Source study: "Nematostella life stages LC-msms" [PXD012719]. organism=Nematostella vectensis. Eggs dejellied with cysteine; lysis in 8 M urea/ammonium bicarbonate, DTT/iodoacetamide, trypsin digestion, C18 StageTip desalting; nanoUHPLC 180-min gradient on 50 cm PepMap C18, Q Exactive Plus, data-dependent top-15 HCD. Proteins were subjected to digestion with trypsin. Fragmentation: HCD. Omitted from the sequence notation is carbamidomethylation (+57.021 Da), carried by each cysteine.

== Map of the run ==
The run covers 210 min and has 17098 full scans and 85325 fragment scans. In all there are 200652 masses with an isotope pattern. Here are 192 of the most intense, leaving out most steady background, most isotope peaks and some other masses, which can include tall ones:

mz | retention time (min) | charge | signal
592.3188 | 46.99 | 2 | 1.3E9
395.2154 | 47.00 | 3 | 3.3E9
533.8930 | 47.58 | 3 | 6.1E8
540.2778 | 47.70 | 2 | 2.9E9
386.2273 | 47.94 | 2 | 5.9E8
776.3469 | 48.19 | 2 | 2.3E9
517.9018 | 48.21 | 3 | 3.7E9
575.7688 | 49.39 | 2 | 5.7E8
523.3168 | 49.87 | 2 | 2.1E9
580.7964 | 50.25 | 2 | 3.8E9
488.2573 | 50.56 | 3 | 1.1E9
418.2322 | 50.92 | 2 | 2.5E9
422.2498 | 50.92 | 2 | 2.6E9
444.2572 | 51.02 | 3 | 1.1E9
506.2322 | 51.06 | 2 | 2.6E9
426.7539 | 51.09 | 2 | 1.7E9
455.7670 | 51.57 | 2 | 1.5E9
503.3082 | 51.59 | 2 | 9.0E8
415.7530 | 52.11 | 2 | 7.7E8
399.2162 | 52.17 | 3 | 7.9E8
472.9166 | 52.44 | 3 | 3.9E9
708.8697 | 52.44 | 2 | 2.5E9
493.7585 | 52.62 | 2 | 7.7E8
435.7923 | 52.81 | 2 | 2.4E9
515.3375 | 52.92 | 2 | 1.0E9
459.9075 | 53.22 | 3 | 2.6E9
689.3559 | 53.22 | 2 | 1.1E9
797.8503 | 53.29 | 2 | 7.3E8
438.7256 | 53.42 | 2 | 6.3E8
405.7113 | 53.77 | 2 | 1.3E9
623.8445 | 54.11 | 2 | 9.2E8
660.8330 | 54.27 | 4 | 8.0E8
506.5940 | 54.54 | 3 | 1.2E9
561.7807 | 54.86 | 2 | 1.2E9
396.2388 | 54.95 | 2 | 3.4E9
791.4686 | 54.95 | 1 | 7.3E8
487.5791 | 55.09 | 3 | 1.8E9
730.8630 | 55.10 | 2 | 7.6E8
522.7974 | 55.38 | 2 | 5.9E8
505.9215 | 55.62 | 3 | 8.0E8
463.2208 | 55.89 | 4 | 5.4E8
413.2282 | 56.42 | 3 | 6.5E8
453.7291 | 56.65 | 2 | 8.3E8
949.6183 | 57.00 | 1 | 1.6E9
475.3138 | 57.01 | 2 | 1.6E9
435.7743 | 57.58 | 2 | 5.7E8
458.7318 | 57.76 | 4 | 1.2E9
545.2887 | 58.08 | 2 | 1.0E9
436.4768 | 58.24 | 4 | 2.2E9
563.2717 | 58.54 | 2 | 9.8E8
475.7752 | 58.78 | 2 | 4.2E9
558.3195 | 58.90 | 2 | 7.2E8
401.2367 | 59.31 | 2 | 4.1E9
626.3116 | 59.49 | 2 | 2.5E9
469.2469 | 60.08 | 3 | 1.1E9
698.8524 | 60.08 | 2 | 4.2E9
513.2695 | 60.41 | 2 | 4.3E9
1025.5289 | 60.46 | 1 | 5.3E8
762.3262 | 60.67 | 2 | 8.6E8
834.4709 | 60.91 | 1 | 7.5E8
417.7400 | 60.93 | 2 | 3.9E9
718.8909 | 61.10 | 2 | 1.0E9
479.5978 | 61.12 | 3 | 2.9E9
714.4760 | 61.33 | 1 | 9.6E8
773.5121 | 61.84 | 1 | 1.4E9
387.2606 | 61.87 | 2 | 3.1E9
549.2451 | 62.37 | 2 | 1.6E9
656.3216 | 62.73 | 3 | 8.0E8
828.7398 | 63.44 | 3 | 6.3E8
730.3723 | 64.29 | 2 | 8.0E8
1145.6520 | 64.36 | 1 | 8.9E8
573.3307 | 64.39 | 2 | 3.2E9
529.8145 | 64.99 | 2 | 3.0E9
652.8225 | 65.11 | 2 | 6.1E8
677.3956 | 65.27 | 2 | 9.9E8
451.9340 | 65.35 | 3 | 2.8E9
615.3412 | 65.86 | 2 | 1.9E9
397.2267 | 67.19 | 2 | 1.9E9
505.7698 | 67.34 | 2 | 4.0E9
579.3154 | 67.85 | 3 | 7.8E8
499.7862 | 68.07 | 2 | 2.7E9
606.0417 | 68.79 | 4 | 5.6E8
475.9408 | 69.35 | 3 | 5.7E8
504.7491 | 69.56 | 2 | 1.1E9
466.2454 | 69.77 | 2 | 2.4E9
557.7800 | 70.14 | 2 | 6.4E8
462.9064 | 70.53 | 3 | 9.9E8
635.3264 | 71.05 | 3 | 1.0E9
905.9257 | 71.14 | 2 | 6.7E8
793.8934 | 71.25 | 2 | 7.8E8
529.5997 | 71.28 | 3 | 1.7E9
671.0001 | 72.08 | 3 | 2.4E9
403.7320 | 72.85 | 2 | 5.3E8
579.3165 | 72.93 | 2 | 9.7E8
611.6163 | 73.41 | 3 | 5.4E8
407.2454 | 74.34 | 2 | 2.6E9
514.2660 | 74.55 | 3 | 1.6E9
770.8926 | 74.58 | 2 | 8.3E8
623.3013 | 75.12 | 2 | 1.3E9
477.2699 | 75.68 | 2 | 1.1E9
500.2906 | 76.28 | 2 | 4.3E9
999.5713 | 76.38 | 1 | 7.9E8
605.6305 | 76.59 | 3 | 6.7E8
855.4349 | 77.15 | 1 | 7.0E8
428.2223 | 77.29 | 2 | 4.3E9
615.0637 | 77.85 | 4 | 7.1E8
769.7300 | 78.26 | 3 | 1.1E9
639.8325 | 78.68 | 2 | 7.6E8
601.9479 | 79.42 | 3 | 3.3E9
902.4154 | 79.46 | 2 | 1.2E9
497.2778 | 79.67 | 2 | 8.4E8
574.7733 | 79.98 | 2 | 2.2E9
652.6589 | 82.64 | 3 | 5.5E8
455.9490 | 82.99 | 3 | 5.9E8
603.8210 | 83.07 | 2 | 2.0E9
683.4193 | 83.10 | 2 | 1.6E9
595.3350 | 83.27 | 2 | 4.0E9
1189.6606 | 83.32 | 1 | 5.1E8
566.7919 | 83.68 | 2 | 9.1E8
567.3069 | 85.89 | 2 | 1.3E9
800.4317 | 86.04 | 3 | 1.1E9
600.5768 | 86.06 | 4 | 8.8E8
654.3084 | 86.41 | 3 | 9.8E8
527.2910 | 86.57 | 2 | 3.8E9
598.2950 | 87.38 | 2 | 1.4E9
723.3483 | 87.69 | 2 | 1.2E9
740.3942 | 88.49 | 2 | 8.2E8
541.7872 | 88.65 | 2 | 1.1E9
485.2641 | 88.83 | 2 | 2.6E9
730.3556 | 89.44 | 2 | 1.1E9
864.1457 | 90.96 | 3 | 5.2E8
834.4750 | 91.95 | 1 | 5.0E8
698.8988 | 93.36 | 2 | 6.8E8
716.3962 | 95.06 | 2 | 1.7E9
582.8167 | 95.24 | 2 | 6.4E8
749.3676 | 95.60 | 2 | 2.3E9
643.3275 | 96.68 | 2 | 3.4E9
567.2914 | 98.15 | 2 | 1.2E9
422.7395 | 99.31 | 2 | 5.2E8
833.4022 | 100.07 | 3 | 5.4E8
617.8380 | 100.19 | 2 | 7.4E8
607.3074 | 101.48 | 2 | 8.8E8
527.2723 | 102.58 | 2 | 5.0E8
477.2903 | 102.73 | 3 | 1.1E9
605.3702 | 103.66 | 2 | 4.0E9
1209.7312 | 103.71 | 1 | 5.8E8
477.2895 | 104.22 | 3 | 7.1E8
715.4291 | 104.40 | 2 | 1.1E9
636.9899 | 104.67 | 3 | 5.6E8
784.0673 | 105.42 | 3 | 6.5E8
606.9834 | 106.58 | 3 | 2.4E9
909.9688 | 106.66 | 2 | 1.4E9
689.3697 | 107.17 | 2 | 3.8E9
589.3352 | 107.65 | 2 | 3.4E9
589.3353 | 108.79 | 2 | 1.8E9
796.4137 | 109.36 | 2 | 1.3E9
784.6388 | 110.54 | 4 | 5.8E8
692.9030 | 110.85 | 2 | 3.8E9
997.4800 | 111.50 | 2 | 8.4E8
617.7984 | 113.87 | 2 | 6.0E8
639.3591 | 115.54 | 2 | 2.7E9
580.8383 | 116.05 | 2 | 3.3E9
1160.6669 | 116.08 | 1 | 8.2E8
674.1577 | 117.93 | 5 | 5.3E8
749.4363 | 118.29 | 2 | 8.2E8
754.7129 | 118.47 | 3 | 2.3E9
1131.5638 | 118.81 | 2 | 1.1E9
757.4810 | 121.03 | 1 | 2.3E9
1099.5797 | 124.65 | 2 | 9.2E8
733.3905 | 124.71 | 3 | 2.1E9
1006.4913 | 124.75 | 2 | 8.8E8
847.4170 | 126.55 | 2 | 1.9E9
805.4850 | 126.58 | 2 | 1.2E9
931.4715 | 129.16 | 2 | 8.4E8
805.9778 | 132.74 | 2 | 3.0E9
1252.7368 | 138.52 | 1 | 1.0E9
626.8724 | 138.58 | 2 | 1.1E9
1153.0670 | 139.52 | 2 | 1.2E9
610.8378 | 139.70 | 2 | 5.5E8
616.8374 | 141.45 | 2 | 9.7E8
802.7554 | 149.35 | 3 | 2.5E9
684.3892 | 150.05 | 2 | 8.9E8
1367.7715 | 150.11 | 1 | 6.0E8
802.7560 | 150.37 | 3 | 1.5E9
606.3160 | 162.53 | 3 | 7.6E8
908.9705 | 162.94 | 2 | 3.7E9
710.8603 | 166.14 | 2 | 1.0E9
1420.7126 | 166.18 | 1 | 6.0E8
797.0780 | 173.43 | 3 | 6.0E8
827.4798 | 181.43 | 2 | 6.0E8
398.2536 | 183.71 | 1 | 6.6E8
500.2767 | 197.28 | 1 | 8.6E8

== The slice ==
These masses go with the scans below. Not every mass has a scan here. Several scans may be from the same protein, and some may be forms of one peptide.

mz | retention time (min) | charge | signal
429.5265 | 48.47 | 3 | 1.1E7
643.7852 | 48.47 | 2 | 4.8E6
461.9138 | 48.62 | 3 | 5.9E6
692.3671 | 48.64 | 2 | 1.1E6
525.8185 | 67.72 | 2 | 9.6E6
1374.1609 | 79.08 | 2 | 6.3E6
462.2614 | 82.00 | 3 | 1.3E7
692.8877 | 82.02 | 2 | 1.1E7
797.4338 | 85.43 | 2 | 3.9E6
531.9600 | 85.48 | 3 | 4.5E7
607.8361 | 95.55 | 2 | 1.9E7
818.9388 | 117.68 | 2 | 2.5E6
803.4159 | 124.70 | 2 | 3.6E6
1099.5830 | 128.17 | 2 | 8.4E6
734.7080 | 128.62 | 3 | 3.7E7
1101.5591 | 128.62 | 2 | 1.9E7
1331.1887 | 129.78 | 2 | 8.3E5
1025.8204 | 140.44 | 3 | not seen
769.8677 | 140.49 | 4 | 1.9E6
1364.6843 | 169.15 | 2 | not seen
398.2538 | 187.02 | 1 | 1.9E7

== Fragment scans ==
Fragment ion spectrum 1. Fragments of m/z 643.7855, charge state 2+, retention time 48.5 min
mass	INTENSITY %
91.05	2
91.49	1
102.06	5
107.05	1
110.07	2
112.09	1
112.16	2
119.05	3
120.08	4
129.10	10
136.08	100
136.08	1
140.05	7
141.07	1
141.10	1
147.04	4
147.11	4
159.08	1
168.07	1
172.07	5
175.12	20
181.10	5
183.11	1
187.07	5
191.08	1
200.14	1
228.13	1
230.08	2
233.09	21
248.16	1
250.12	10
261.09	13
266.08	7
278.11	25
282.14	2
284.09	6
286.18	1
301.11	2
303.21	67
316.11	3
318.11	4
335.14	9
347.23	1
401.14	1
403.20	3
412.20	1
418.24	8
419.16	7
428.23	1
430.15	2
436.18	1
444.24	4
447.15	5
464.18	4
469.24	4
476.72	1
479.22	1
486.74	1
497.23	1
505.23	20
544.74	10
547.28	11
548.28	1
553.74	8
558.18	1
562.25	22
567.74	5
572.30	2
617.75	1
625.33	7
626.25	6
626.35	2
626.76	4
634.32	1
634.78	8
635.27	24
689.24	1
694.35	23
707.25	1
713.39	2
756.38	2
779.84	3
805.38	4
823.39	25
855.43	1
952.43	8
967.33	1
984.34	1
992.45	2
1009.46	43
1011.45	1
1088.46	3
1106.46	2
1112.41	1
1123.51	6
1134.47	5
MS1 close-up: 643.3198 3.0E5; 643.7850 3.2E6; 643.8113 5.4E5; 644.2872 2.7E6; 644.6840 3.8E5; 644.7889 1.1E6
Assignments:
ion	m/z
y1+	175.12
y2+	303.21
y3+	418.24
y4+	547.28
y5+	694.35
y6+	823.39
y6++	412.20
y7+	952.43
y7++	476.72
y8+	1009.46
y8++	505.23
y9+	1123.51
y9++	562.25
b2+	278.11
b3+	335.14
b4+	464.18
y2-NH3+	286.18
y6-H2O+	805.38
y6-H2O++	403.20
y9-NH3+	1106.46
y9-NH3++	553.74
b2-NH3+	261.09
b3-NH3+	318.11
b4-NH3+	447.15
b8-NH3+	967.33
a2+	250.12
a4+	436.18
precursor-H2O++	634.78
precursor-NH3++	635.27
int GE-CO	159.08
int NG	172.07
int GE	187.07
int NGE	301.11
int GEE	316.11
int NGEE	430.15
imm. E	102.06
imm. R-NH3	112.09
imm. F	120.08
imm. Y	136.08
ID: YNGEEFEDKR (prob. 99%)

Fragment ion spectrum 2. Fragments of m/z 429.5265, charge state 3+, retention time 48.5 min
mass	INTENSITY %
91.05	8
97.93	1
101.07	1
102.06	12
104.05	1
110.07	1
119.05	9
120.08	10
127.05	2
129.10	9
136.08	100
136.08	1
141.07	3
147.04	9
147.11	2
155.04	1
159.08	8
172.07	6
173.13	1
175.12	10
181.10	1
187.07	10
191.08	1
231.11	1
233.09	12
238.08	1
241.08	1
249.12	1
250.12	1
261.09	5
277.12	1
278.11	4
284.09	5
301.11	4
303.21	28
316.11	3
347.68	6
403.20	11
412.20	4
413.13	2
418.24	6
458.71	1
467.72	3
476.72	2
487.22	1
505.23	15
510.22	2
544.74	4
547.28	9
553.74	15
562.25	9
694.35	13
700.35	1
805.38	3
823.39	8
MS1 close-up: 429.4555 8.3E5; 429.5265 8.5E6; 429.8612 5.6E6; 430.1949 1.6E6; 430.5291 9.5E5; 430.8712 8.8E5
Same neutral mass as scan 1, in a different charge state and at about the same time. Recurring here: that scan's y3+, y4+, y5+, y6+, y6++, y7++, y8++ and y9++.
Assignments:
ion	m/z
y1+	175.12
y2+	303.21
y3+	418.24
y4+	547.28
y5+	694.35
y5++	347.68
y6+	823.39
y6++	412.20
y7++	476.72
y8++	505.23
y9++	562.25
b2+	278.11
y6-H2O+	805.38
y6-H2O++	403.20
y7-H2O++	467.72
y9-NH3++	553.74
b2-NH3+	261.09
a2+	250.12
int GE-CO	159.08
int NG	172.07
int GE	187.07
int EF-CO	249.12
int EF	277.12
int NGE	301.11
int GEE	316.11
imm. E	102.06
imm. F	120.08
imm. Y	136.08
ID: YNGEEFEDKR (prob. 99%)

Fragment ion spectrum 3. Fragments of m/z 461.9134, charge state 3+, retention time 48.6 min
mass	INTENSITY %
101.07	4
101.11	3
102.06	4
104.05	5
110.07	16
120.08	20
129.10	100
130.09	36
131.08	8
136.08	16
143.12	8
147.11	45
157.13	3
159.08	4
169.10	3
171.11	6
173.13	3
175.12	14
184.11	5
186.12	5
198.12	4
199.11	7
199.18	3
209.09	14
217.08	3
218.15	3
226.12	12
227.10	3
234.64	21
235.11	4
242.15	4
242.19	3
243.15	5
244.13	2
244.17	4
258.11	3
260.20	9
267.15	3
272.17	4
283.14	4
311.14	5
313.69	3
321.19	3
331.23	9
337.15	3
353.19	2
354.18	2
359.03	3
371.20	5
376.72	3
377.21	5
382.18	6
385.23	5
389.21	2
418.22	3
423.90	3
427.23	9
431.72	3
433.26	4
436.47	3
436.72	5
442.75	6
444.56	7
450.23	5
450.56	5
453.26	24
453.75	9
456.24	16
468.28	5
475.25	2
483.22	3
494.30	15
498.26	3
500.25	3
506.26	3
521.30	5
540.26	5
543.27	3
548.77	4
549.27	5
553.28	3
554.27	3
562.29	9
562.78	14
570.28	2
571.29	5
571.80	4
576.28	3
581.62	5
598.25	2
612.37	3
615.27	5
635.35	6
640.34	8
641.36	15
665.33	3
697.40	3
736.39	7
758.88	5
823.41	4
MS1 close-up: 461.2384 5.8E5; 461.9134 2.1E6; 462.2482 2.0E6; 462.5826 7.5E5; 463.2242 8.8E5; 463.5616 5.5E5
Assignments:
ion	m/z
y1+	147.11
y2+	260.20
y3+	331.23
y4+	494.30
y5+	641.36
y5++	321.19
y6++	385.23
y7++	442.75
y9++	571.29
y10++	635.35
y10+++	423.90
b2+	243.15
b3+	371.20
b4+	500.25
b5+	615.27
y1-H2O+	129.10
y1-NH3+	130.09
y2-H2O+	242.19
y6-NH3++	376.72
y8-H2O++	498.26
y9-H2O++	562.29
b2-NH3+	226.12
b3-H2O+	353.19
b3-NH3+	354.18
b4-NH3+	483.22
b5-NH3+	598.25
b7-H2O++	436.72
precursor-NH3+++	456.24
int FYA	382.18
imm. Q	101.07
imm. K	101.11
imm. E	102.06
imm. F	120.08
imm. Y	136.08
ID: NKQEDKFYAIK (prob. 99%)

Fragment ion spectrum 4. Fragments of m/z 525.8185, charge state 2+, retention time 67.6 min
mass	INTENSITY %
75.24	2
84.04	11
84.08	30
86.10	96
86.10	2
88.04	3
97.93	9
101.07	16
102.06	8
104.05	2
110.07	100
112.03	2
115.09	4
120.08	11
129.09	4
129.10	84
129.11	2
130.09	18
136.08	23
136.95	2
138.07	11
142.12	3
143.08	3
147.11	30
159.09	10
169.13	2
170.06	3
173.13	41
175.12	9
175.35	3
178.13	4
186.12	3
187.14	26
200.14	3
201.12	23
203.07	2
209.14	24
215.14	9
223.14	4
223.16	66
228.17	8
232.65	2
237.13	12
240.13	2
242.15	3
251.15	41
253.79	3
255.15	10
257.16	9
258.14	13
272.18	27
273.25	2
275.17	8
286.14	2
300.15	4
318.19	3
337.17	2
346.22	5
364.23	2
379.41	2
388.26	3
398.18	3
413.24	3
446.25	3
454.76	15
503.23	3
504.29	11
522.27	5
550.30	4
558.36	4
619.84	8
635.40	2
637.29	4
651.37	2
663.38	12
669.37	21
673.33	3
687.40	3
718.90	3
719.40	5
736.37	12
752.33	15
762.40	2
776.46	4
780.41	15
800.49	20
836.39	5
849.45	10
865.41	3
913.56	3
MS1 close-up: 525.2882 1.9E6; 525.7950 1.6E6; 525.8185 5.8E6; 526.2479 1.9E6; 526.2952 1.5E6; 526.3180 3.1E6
Assignments:
ion	m/z
y1+	147.11
y2+	275.17
y3+	388.26
y5+	558.36
y6+	687.40
y7+	800.49
y8+	913.56
b2+	251.15
b3+	364.23
b5+	550.30
b6+	663.38
b7+	776.46
y1-H2O+	129.10
y1-NH3+	130.09
y2-H2O+	257.16
y2-NH3+	258.14
b3-H2O+	346.22
a2+	223.16
int LQ	242.15
int LEG	300.15
int ILEG	413.24
imm. E-H2O	84.04
imm. K-NH3	84.08
imm. L/I	86.10
imm. Q	101.07
imm. E	102.06
imm. H	110.07
ID: HILEGLLQK (prob. 99%)

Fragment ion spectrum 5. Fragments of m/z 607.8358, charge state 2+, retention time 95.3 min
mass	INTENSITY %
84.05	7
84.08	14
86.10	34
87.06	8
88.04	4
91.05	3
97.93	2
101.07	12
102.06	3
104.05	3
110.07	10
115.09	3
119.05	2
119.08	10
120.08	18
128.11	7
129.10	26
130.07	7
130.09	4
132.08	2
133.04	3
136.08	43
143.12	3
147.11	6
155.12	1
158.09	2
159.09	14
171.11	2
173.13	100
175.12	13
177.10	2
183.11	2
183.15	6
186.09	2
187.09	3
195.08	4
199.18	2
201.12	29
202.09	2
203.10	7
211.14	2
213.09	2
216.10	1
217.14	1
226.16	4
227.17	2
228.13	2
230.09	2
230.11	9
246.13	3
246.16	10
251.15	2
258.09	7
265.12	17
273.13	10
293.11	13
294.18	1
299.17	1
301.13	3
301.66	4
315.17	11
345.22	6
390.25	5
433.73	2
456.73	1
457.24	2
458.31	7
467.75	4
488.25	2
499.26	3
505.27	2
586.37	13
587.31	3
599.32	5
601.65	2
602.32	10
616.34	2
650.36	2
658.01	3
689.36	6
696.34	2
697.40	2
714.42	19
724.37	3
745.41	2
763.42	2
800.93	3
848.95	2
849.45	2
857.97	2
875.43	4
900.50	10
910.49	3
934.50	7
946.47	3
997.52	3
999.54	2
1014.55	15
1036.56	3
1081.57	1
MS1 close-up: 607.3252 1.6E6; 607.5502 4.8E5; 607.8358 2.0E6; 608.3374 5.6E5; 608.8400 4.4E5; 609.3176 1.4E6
Assignments:
ion	m/z
y1+	175.12
y2+	246.16
y3+	345.22
y4+	458.31
y5+	586.37
y6+	714.42
y7+	900.50
y8+	1014.55
b2+	201.12
b3+	315.17
y1-NH3+	158.09
y6-NH3+	697.40
y8-NH3+	997.52
y8-NH3++	499.26
b2-H2O+	183.11
a2+	173.13
precursor-NH3++	599.32
int VA-CO	143.12
int VA	171.11
int IN	228.13
imm. Q-NH3	84.05
imm. L/I	86.10
imm. N	87.06
imm. Q	101.07
imm. W	159.09
ID: SINWQQLVAR (prob. 99%)

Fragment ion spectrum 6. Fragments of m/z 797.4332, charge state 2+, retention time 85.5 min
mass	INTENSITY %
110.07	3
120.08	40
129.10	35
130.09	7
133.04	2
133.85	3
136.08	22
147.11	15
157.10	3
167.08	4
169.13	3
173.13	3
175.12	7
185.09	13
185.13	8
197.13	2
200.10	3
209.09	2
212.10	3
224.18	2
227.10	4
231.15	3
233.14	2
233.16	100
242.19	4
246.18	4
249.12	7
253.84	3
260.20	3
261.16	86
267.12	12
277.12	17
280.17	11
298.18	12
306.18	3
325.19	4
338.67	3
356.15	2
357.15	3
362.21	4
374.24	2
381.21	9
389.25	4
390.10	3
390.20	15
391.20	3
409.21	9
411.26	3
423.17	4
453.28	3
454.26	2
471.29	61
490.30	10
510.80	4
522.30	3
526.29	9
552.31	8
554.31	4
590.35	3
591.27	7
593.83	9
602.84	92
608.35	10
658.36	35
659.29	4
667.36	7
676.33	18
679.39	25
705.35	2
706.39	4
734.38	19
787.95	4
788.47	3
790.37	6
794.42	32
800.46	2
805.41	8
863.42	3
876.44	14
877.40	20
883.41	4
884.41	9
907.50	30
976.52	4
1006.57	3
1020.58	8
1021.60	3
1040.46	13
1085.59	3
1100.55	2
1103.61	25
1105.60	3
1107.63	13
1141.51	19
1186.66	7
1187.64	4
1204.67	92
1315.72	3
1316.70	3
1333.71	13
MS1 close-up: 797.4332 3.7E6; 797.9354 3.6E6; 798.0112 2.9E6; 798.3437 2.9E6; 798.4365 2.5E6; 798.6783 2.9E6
Assignments:
ion	m/z
y1+	147.11
y2+	260.20
y3+	374.24
y4+	471.29
y5+	608.35
y6+	679.39
y7+	794.42
y8+	907.50
y9+	1020.58
y9++	510.80
y10++	554.31
y11+	1204.67
y11++	602.84
y12+	1333.71
y12++	667.36
b2+	261.16
b3+	390.20
b7+	800.46
y1-H2O+	129.10
y1-NH3+	130.09
y2-H2O+	242.19
y4-H2O+	453.28
y11-H2O+	1186.66
y11-NH3+	1187.64
y11-H2O++	593.83
y12-NH3+	1316.70
y12-H2O++	658.36
a2+	233.16
a3+	362.21
int PS-CO	157.10
int PS-H2O	167.08
int PS	185.09
int EP-H2O	209.09
int PN	212.10
int EP	227.10
int FE-CO	249.12
int FE	277.12
int PSL-H2O	280.17
int PSL	298.18
int PNL	325.19
int PSLL	411.26
int PSLLD	526.29
imm. H	110.07
imm. F	120.08
ID: IFEPSLLDAHPNLK (prob. 99%)

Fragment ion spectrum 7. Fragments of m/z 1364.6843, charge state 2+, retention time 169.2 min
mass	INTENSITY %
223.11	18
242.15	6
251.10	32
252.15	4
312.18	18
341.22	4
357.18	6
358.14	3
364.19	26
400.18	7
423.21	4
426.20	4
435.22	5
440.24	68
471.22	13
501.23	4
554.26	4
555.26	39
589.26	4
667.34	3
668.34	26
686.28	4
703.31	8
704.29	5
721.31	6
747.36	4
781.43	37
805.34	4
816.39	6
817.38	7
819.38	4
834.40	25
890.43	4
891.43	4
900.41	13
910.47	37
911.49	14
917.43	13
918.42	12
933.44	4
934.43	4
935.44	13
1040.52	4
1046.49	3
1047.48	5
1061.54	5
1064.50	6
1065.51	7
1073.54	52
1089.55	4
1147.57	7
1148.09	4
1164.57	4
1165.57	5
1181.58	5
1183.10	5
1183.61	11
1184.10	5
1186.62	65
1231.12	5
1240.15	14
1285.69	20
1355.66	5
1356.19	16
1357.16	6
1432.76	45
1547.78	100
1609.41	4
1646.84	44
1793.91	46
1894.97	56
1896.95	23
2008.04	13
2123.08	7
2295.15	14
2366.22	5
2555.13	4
Assignments:
ion	m/z
y2+	312.18
y3+	440.24
y4+	555.26
y5+	668.34
y6+	781.43
y7+	910.47
y8+	1073.54
y9+	1186.62
y10+	1285.69
y11+	1432.76
y12+	1547.78
y13+	1646.84
y14+	1793.91
y15+	1894.97
y16+	2008.04
y17++	1061.54
y19++	1147.57
y20++	1183.10
b2+	251.10
b3+	364.19
b4+	435.22
b7+	721.31
b8+	834.40
b9+	935.44
b11+	1181.58
y3-NH3+	423.21
y21-NH3++	1231.12
b6-H2O+	589.26
b7-H2O+	703.31
b7-NH3+	704.29
b8-H2O+	816.39
b8-NH3+	817.38
b9-H2O+	917.43
b9-NH3+	918.42
b10-H2O+	1064.50
b10-NH3+	1065.51
b11-NH3+	1164.57
a2+	223.11
precursor-H2O++	1355.66
precursor-NH3++	1356.19
int LAG	242.15
int LDQ	357.18
int AGDN	358.14
int GDNL	400.18
b11-NH3+ isotope	1165.57
ID: SYLAGDNLTFVDFVLYELLDQHR (prob. 99%)

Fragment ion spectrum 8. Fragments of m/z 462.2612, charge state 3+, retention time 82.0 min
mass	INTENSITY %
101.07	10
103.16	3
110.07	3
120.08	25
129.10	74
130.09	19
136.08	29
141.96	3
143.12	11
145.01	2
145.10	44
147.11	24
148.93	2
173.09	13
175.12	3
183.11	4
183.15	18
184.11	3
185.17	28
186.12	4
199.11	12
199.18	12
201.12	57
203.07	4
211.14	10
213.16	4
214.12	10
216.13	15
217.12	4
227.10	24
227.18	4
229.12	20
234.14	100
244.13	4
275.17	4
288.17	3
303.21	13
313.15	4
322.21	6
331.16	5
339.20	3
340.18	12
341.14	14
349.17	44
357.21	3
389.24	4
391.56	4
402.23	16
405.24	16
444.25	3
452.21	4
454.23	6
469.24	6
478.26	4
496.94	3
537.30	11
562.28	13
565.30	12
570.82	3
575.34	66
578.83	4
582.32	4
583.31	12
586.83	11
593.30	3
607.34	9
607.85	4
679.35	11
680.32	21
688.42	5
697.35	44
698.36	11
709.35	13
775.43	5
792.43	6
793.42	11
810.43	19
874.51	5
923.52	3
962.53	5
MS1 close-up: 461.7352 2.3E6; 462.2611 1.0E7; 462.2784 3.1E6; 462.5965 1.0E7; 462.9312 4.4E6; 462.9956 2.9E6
Assignments:
ion	m/z
y1+	147.11
y2+	234.14
y3+	349.17
y5+	575.34
y5++	288.17
y10++	578.83
b2+	229.12
b3+	357.21
b5+	583.31
b6+	697.35
b7+	810.43
b8+	923.52
y1-H2O+	129.10
y1-NH3+	130.09
y2-H2O+	216.13
y2-NH3+	217.12
y3-H2O+	331.16
y4-H2O+	444.25
b3-NH3+	340.18
b5-H2O+	565.30
b6-NH3+	680.32
b7-H2O+	792.43
b7-NH3+	793.42
a2+	201.12
int PE-CO	199.11
int IL-CO	199.18
int DS	203.07
int PE	227.10
int IL	227.18
int PEN	341.14
int PENI	454.23
int KPEN	469.24
ID: DLKPENILLDSK (prob. 99%)

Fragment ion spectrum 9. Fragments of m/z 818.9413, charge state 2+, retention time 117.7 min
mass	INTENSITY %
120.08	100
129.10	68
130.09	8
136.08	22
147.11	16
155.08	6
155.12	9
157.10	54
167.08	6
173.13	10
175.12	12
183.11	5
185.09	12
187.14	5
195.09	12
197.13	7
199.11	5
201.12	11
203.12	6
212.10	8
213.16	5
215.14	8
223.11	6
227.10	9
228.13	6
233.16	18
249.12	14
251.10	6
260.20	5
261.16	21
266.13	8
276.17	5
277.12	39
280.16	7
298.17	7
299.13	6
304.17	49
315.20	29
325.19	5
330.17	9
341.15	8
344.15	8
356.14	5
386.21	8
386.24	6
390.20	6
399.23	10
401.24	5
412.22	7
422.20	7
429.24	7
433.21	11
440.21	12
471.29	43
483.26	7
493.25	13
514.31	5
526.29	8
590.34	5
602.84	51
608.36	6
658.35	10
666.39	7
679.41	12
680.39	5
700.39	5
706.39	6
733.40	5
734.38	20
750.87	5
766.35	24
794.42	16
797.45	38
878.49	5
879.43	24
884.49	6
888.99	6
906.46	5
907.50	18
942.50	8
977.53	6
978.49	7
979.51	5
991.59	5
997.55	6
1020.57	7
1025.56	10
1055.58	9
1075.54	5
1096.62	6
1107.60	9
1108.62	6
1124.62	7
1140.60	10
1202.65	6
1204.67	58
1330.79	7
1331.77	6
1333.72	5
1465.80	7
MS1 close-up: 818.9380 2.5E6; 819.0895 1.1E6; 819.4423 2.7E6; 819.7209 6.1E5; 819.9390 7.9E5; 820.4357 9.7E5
Against scan 6, the neutral mass is about 43.02 Da heavier. Shared peaks include scan 6's y1+, y2+, y4+, y7+, y8+, y11+, y11++ and y12+. Shifted by that mass: scan 6's b3+ to 433.21.
Assignments:
ion	m/z
y1+	147.11
y2+	260.20
y4+	471.29
y7+	794.42
y8+	907.50
y11+	1204.67
y11++	602.84
y12+	1333.72
b1+	157.10
b2+	304.17
b3+	433.21
y1-NH3+	130.09
y12-H2O++	658.35
a1+	129.10
a2+	276.17
int PS-H2O	167.08
int SL-CO	173.13
int SL-H2O	183.11
int PS	185.09
int EP-CO	199.11
int SL	201.12
int PN	212.10
int EP	227.10
int NL	228.13
int FE-CO	249.12
int FE	277.12
int PSL-H2O	280.16
int PSL	298.17
int PNL	325.19
int SLLD	429.24
int PSLLD	526.29
imm. F	120.08
ID: (carb)-IFEPSLLDAHPNLK (prob. 90%)

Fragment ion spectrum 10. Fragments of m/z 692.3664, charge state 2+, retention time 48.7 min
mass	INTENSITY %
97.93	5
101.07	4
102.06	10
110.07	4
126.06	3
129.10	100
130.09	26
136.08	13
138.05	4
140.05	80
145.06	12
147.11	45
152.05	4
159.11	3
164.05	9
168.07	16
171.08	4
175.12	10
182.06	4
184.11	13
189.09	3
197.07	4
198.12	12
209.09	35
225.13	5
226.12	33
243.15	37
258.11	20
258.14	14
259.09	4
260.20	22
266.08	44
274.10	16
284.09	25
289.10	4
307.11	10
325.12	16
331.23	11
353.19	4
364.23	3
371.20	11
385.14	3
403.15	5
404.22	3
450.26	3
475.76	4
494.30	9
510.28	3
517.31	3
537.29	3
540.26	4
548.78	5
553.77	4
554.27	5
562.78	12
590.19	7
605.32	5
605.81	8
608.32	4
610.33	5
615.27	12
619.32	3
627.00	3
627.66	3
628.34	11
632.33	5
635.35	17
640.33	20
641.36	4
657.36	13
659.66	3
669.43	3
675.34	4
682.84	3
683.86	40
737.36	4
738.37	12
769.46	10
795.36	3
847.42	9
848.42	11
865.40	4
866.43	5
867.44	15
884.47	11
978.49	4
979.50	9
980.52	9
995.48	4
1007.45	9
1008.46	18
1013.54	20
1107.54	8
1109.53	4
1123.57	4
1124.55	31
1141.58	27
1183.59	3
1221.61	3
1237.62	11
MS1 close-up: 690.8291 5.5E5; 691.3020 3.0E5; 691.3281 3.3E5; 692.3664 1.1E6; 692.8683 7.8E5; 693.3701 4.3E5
The same neutral mass as scan 3, in a different charge state and at about the same time. Recurring here: that scan's b3+, b5+, y1+, y2+, y3+, y4+, y5+ and y10++.
Assignments:
ion	m/z
y1+	147.11
y2+	260.20
y3+	331.23
y4+	494.30
y5+	641.36
y6+	769.46
y8+	1013.54
y9+	1141.58
y10++	635.35
b2+	243.15
b3+	371.20
b5+	615.27
b9+	1124.55
b9++	562.78
b10+	1237.62
b10++	619.32
y1-H2O+	129.10
y1-NH3+	130.09
y9-H2O+	1123.57
b2-H2O+	225.13
b2-NH3+	226.12
b3-H2O+	353.19
b9-H2O++	553.77
b9-NH3++	554.27
precursor-NH3++	683.86
imm. Q	101.07
imm. E	102.06
imm. Y	136.08
ID: NKQEDKFYAIK (prob. 99%)
Apparently also in the isolation window: SGEELQEASTTTK (2+, m/z 690.83): b2+ 145.06, b3+ 274.10, b4+ 403.15, y4+ 450.26, y6+ 608.32

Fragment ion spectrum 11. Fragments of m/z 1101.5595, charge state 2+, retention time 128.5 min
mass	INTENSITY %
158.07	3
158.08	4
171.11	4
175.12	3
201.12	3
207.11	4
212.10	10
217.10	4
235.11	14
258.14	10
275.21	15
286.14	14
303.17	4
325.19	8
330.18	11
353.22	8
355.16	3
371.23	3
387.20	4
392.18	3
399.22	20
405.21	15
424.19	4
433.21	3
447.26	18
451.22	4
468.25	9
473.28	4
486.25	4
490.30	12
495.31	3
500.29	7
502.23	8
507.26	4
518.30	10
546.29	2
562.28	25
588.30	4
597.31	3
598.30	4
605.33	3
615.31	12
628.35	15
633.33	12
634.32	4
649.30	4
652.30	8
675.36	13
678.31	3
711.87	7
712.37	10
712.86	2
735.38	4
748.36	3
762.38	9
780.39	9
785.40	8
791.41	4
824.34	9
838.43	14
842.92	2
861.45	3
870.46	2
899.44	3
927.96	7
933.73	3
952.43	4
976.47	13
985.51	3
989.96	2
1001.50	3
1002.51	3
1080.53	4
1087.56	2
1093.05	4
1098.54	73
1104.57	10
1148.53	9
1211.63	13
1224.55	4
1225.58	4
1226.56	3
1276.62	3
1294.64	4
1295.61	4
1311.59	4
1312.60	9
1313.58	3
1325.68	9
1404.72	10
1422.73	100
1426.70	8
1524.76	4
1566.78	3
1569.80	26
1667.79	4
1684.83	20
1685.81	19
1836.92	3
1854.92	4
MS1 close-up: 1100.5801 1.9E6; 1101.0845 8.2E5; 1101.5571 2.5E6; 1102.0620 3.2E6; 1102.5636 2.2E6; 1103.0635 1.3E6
Assignments:
ion	m/z
y2+	275.21
y4+	447.26
y5+	562.28
y6+	675.36
y7+	838.43
y8+	1001.50
y9+	1098.54
y10+	1211.63
y11+	1325.68
y12+	1422.73
y12++	711.87
y13+	1569.80
y13++	785.40
y14+	1684.83
y14++	842.92
y16+	1854.92
y16++	927.96
b2+	235.11
b4+	405.21
b5+	518.30
b6+	633.33
b7+	780.39
b10+	1104.57
y9-H2O+	1080.53
y10-H2O++	597.31
y12-H2O+	1404.72
y14-NH3+	1667.79
y16-H2O+	1836.92
b2-H2O+	217.10
b3-H2O+	330.18
b4-H2O+	387.20
b5-H2O+	500.29
b6-H2O+	615.31
b7-H2O+	762.38
b10-NH3+	1087.56
a2+	207.11
a5+	490.30
a6+	605.33
precursor-NH3++	1093.05
int LG	171.11
int SL	201.12
int PN	212.10
int SLG	258.14
int GLD	286.14
int PNL	325.19
int SLGL	371.23
int YID	392.18
int LGLD	399.22
int PYY	424.19
int GLDF	433.21
int PYYID	652.30
y12++ isotope	712.37
ID: FSLGLDFPNLPYYIDGDKK (prob. 99%)

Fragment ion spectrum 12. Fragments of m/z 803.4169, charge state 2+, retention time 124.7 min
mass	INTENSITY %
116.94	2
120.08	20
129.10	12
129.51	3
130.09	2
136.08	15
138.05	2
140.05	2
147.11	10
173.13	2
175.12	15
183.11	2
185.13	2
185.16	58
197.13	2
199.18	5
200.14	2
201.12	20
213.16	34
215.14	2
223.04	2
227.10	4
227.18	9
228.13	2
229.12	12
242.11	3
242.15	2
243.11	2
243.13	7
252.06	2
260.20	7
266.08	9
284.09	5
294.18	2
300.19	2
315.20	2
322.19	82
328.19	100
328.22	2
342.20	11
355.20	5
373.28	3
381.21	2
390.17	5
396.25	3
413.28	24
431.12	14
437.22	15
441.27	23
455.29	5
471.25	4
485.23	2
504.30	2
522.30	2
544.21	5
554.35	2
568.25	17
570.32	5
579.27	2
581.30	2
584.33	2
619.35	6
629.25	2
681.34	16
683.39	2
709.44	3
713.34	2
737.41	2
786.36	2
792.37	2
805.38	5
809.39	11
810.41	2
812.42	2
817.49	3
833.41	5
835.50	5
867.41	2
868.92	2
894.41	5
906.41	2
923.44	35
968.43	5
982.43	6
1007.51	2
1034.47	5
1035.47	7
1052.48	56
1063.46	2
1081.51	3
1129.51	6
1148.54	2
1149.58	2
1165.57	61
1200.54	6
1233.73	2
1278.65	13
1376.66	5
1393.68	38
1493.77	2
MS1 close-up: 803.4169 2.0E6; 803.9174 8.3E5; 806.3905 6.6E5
Assignments:
ion	m/z
y1+	175.12
y2+	322.19
y3+	437.22
y4+	568.25
y5+	681.34
y6+	809.39
y7+	923.44
y8+	1052.48
y9+	1165.57
y10+	1278.65
y11+	1393.68
b2+	213.16
b3+	328.19
b4+	441.27
b5+	554.35
b6+	683.39
y6-NH3+	792.37
y7-NH3+	906.41
y8-H2O+	1034.47
y9-NH3+	1148.54
y11-NH3+	1376.66
a2+	185.16
a3+	300.19
a4+	413.28
int IL-CO	199.18
int DI-CO	201.12
int LE-CO	215.14
int IL	227.18
int DI	229.12
int QL	242.15
int LE	243.13
int DIL	342.20
int DILE	471.25
imm. F	120.08
ID: IVDILENQLMDFR (prob. 99%)

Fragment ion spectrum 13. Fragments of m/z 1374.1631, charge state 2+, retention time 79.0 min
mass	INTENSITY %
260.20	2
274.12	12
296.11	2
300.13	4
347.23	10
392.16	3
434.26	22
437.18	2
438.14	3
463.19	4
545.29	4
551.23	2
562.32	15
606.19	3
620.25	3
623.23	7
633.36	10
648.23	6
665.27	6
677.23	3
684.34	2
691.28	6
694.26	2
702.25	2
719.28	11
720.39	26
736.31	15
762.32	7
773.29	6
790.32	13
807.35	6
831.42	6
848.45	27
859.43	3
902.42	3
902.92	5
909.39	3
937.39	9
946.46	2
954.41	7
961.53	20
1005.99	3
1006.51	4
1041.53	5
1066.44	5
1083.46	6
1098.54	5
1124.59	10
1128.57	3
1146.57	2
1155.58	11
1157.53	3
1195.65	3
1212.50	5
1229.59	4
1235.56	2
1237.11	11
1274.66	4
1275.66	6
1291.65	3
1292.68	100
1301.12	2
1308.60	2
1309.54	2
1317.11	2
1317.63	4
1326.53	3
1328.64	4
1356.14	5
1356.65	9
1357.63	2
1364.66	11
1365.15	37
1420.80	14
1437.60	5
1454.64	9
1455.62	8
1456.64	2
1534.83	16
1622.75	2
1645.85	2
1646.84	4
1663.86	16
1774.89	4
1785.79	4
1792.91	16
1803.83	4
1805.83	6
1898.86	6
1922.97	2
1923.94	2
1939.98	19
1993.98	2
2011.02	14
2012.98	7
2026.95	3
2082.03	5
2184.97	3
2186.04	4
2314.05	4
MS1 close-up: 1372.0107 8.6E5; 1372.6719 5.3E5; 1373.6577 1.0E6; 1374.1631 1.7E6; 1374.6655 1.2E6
Assignments:
ion	m/z
y2+	260.20
y3+	347.23
y4+	434.26
y5+	562.32
y6+	633.36
y7+	720.39
y8+	848.45
y9+	961.53
y10+	1124.59
y11+	1195.65
y12+	1292.68
y13+	1420.80
y14+	1534.83
y15+	1663.86
y16+	1792.91
y17+	1939.98
y18+	2011.02
y18++	1005.99
y19+	2082.03
y19++	1041.53
y20++	1098.54
y21++	1155.58
y22++	1237.11
y23++	1317.11
b2+	274.12
b3+	437.18
b4+	551.23
b5+	665.27
b6+	736.31
b7+	807.35
b8+	954.41
b9+	1083.46
b10+	1212.50
b11+	1326.53
b12+	1454.64
b14+	1622.75
b15+	1785.79
b16+	1898.86
b17+	2026.95
b19+	2184.97
y5-NH3+	545.29
y8-NH3+	831.42
y12-H2O+	1274.66
y12-NH3+	1275.66
y15-H2O+	1645.85
y15-NH3+	1646.84
y16-H2O+	1774.89
y17-NH3+	1922.97
y18-NH3+	1993.98
y21-H2O++	1146.57
y23-NH3++	1308.60
b6-NH3+	719.28
b7-NH3+	790.32
b8-NH3+	937.39
b9-NH3+	1066.44
b12-NH3+	1437.60
b22-NH3++	1235.56
precursor-H2O++	1364.66
precursor-NH3++	1365.15
int NNA	300.13
int YNN	392.16
int CYN	438.14
int YNNA	463.19
y23++ isotope	1317.63
ID: LCYNNAAFEENKPAYIQSAQSSIK as its M+1 isotope (prob. 99%)

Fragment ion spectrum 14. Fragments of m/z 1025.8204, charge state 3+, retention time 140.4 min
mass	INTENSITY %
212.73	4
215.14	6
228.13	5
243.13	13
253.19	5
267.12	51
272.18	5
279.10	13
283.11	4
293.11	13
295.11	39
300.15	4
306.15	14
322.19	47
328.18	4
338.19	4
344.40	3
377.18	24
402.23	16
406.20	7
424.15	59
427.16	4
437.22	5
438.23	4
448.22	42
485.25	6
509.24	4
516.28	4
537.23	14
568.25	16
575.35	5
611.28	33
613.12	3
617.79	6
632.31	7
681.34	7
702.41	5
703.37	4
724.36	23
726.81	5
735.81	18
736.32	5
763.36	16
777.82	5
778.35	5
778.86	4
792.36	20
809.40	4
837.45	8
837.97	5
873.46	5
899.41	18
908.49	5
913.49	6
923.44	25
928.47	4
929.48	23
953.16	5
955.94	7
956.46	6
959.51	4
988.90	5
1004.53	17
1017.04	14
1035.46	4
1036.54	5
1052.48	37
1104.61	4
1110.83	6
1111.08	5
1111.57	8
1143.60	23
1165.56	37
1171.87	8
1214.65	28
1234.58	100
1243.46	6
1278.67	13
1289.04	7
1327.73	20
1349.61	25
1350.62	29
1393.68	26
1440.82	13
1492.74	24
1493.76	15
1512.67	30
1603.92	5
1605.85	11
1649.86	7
Relative to scan 12, this peptide measures about 1469.62 Da heavier. The peaks in common include scan 12's y4+, y5+, y6+, y7+, y8+, y9+, y10+ and y11+.
Assignments:
ion	m/z
y2+	322.19
y3+	437.22
y4+	568.25
y5+	681.34
y6+	809.40
y7+	923.44
y8+	1052.48
y9+	1165.56
y10+	1278.67
y11+	1393.68
y12+	1492.74
y13+	1605.85
b2+	279.10
b10+	1243.46
b12++	735.81
b13++	792.36
b15++	899.41
b16++	955.94
y8-NH3+	1035.46
y15-NH3++	908.49
b12-H2O++	726.81
int IVD	328.18
ID: YDMCGKTEEEKVIVDILENQLMDFR (prob. 99%)

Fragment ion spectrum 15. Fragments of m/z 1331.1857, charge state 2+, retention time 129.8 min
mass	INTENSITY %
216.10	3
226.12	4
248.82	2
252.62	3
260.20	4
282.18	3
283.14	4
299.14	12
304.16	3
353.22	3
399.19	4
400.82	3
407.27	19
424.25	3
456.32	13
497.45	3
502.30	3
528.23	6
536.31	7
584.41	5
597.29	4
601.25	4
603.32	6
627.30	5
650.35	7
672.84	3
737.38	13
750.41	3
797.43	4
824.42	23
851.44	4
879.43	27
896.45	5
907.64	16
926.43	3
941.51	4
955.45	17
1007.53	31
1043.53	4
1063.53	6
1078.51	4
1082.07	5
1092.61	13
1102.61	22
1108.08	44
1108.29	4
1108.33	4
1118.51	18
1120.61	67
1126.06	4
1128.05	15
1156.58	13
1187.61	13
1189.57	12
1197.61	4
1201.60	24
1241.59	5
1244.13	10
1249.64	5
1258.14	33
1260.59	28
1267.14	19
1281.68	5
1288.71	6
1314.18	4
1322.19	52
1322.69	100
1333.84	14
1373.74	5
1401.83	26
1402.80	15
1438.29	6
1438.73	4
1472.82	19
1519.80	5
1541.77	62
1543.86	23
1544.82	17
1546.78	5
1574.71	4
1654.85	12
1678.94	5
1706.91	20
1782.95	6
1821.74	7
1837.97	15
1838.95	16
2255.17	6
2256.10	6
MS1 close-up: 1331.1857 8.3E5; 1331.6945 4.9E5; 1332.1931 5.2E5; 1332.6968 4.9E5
Assignments:
ion	m/z
y2+	260.20
y3+	407.27
y4+	536.31
y5+	650.35
y6+	737.38
y7+	824.42
y8+	955.45
y9+	1118.51
y10+	1189.57
y11+	1260.59
y14+	1541.77
y15+	1654.85
y16+	1782.95
y19++	1108.08
b5+	603.32
b7+	879.43
b8+	1007.53
b9+	1120.61
b11+	1288.71
b13+	1472.82
b14+	1543.86
b15+	1706.91
b16+	1837.97
b19++	1063.53
b20++	1128.05
b21++	1201.60
b22++	1258.14
y20-H2O++	1156.58
b9-H2O+	1102.61
b22-NH3++	1249.64
a7+	851.44
precursor-H2O++	1322.19
precursor-NH3++	1322.69
int LPA	282.18
int PAIA	353.22
int PAIAA	424.25
ID: AFLDRFEKLPAIAAYMSSNEFIK (prob. 99%)

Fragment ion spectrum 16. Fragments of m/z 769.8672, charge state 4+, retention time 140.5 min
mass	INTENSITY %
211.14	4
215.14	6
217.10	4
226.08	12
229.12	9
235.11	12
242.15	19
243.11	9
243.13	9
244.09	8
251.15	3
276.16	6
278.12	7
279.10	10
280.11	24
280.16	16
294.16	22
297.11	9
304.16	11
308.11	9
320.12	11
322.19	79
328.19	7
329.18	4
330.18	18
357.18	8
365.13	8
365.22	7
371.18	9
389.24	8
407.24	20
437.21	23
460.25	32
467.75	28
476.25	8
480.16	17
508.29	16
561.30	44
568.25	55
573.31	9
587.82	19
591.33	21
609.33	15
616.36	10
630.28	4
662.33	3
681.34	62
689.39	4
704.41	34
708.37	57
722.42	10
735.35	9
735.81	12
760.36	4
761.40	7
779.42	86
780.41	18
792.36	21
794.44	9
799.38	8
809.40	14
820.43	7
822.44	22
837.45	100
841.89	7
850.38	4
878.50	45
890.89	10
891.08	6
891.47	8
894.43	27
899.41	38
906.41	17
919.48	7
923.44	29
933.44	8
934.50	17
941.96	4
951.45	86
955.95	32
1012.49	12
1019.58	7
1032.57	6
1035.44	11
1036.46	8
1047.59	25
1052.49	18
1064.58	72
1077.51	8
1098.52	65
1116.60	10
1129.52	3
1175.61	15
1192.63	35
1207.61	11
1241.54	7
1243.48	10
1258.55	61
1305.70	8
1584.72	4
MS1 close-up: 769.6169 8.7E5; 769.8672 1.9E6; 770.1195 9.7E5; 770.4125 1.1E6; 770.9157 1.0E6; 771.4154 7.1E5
Assignments:
ion	m/z
y2+	322.19
y3+	437.21
y4+	568.25
y5+	681.34
y6+	809.40
y7+	923.44
y8+	1052.49
b2+	279.10
b12++	735.81
b13++	792.36
b14++	841.89
b15++	899.41
b16++	955.95
b17++	1012.49
y7-NH3+	906.41
b15-NH3++	890.89
int IVD	328.19
int LEN	357.18
ID: YDMCGKTEEEKVIVDILENQLMDFR as its M+1 isotope (prob. 99%)

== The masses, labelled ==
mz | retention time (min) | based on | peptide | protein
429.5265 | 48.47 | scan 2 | YNGEEFEDKR | glutathione transferase (A7S183)
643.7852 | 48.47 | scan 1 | YNGEEFEDKR | glutathione transferase (A7S183)
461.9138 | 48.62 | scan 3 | NKQEDKFYAIK | Uncharacterized protein (A7SEW2)
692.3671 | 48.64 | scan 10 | NKQEDKFYAIK | Uncharacterized protein (A7SEW2)
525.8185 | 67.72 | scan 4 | HILEGLLQK | Uncharacterized protein (A7SEW2)
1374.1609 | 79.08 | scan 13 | LCYNNAAFEENKPAYIQSAQSSIK as its M+1 isotope | glutathione transferase (A7S183)
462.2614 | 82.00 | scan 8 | DLKPENILLDSK | Uncharacterized protein (A7SEW2)
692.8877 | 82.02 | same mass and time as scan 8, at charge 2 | DLKPENILLDSK | Uncharacterized protein (A7SEW2)
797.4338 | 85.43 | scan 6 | IFEPSLLDAHPNLK | glutathione transferase (A7S183)
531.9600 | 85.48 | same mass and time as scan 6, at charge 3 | IFEPSLLDAHPNLK | glutathione transferase (A7S183)
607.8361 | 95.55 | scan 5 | SINWQQLVAR | Uncharacterized protein (A7SEW2)
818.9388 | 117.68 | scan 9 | (carb)-IFEPSLLDAHPNLK | glutathione transferase (A7S183)
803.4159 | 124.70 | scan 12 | IVDILENQLMDFR | glutathione transferase (A7S183)
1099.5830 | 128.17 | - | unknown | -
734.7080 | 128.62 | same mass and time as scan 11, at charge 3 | FSLGLDFPNLPYYIDGDKK | glutathione transferase (A7S183)
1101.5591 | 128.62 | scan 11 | FSLGLDFPNLPYYIDGDKK | glutathione transferase (A7S183)
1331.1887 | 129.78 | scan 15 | AFLDRFEKLPAIAAYMSSNEFIK | glutathione transferase (A7S183)
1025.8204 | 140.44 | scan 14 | YDMCGKTEEEKVIVDILENQLMDFR | glutathione transferase (A7S183)
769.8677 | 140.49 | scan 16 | YDMCGKTEEEKVIVDILENQLMDFR as its M+1 isotope | glutathione transferase (A7S183)
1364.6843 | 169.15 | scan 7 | SYLAGDNLTFVDFVLYELLDQHR | glutathione transferase (A7S183)
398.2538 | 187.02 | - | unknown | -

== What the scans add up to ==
- Scans 1, 2, 6, 7, 9, 11, 12, 13, 14, 15 and 16: 8 peptides of glutathione transferase (NEMVEDRAFT_v1g184426, A7S183). These scans cover residues 23-32, 46-64, 82-106, 112-135 and 145-204 of its 215 residues.
- Scans 3, 4, 5, 8 and 10: 4 peptides of Uncharacterized protein (NEMVEDRAFT_v1g115630, A7SEW2). These scans cover residues 93-103, 198-209, 302-310 and 334-343 of its 410 residues.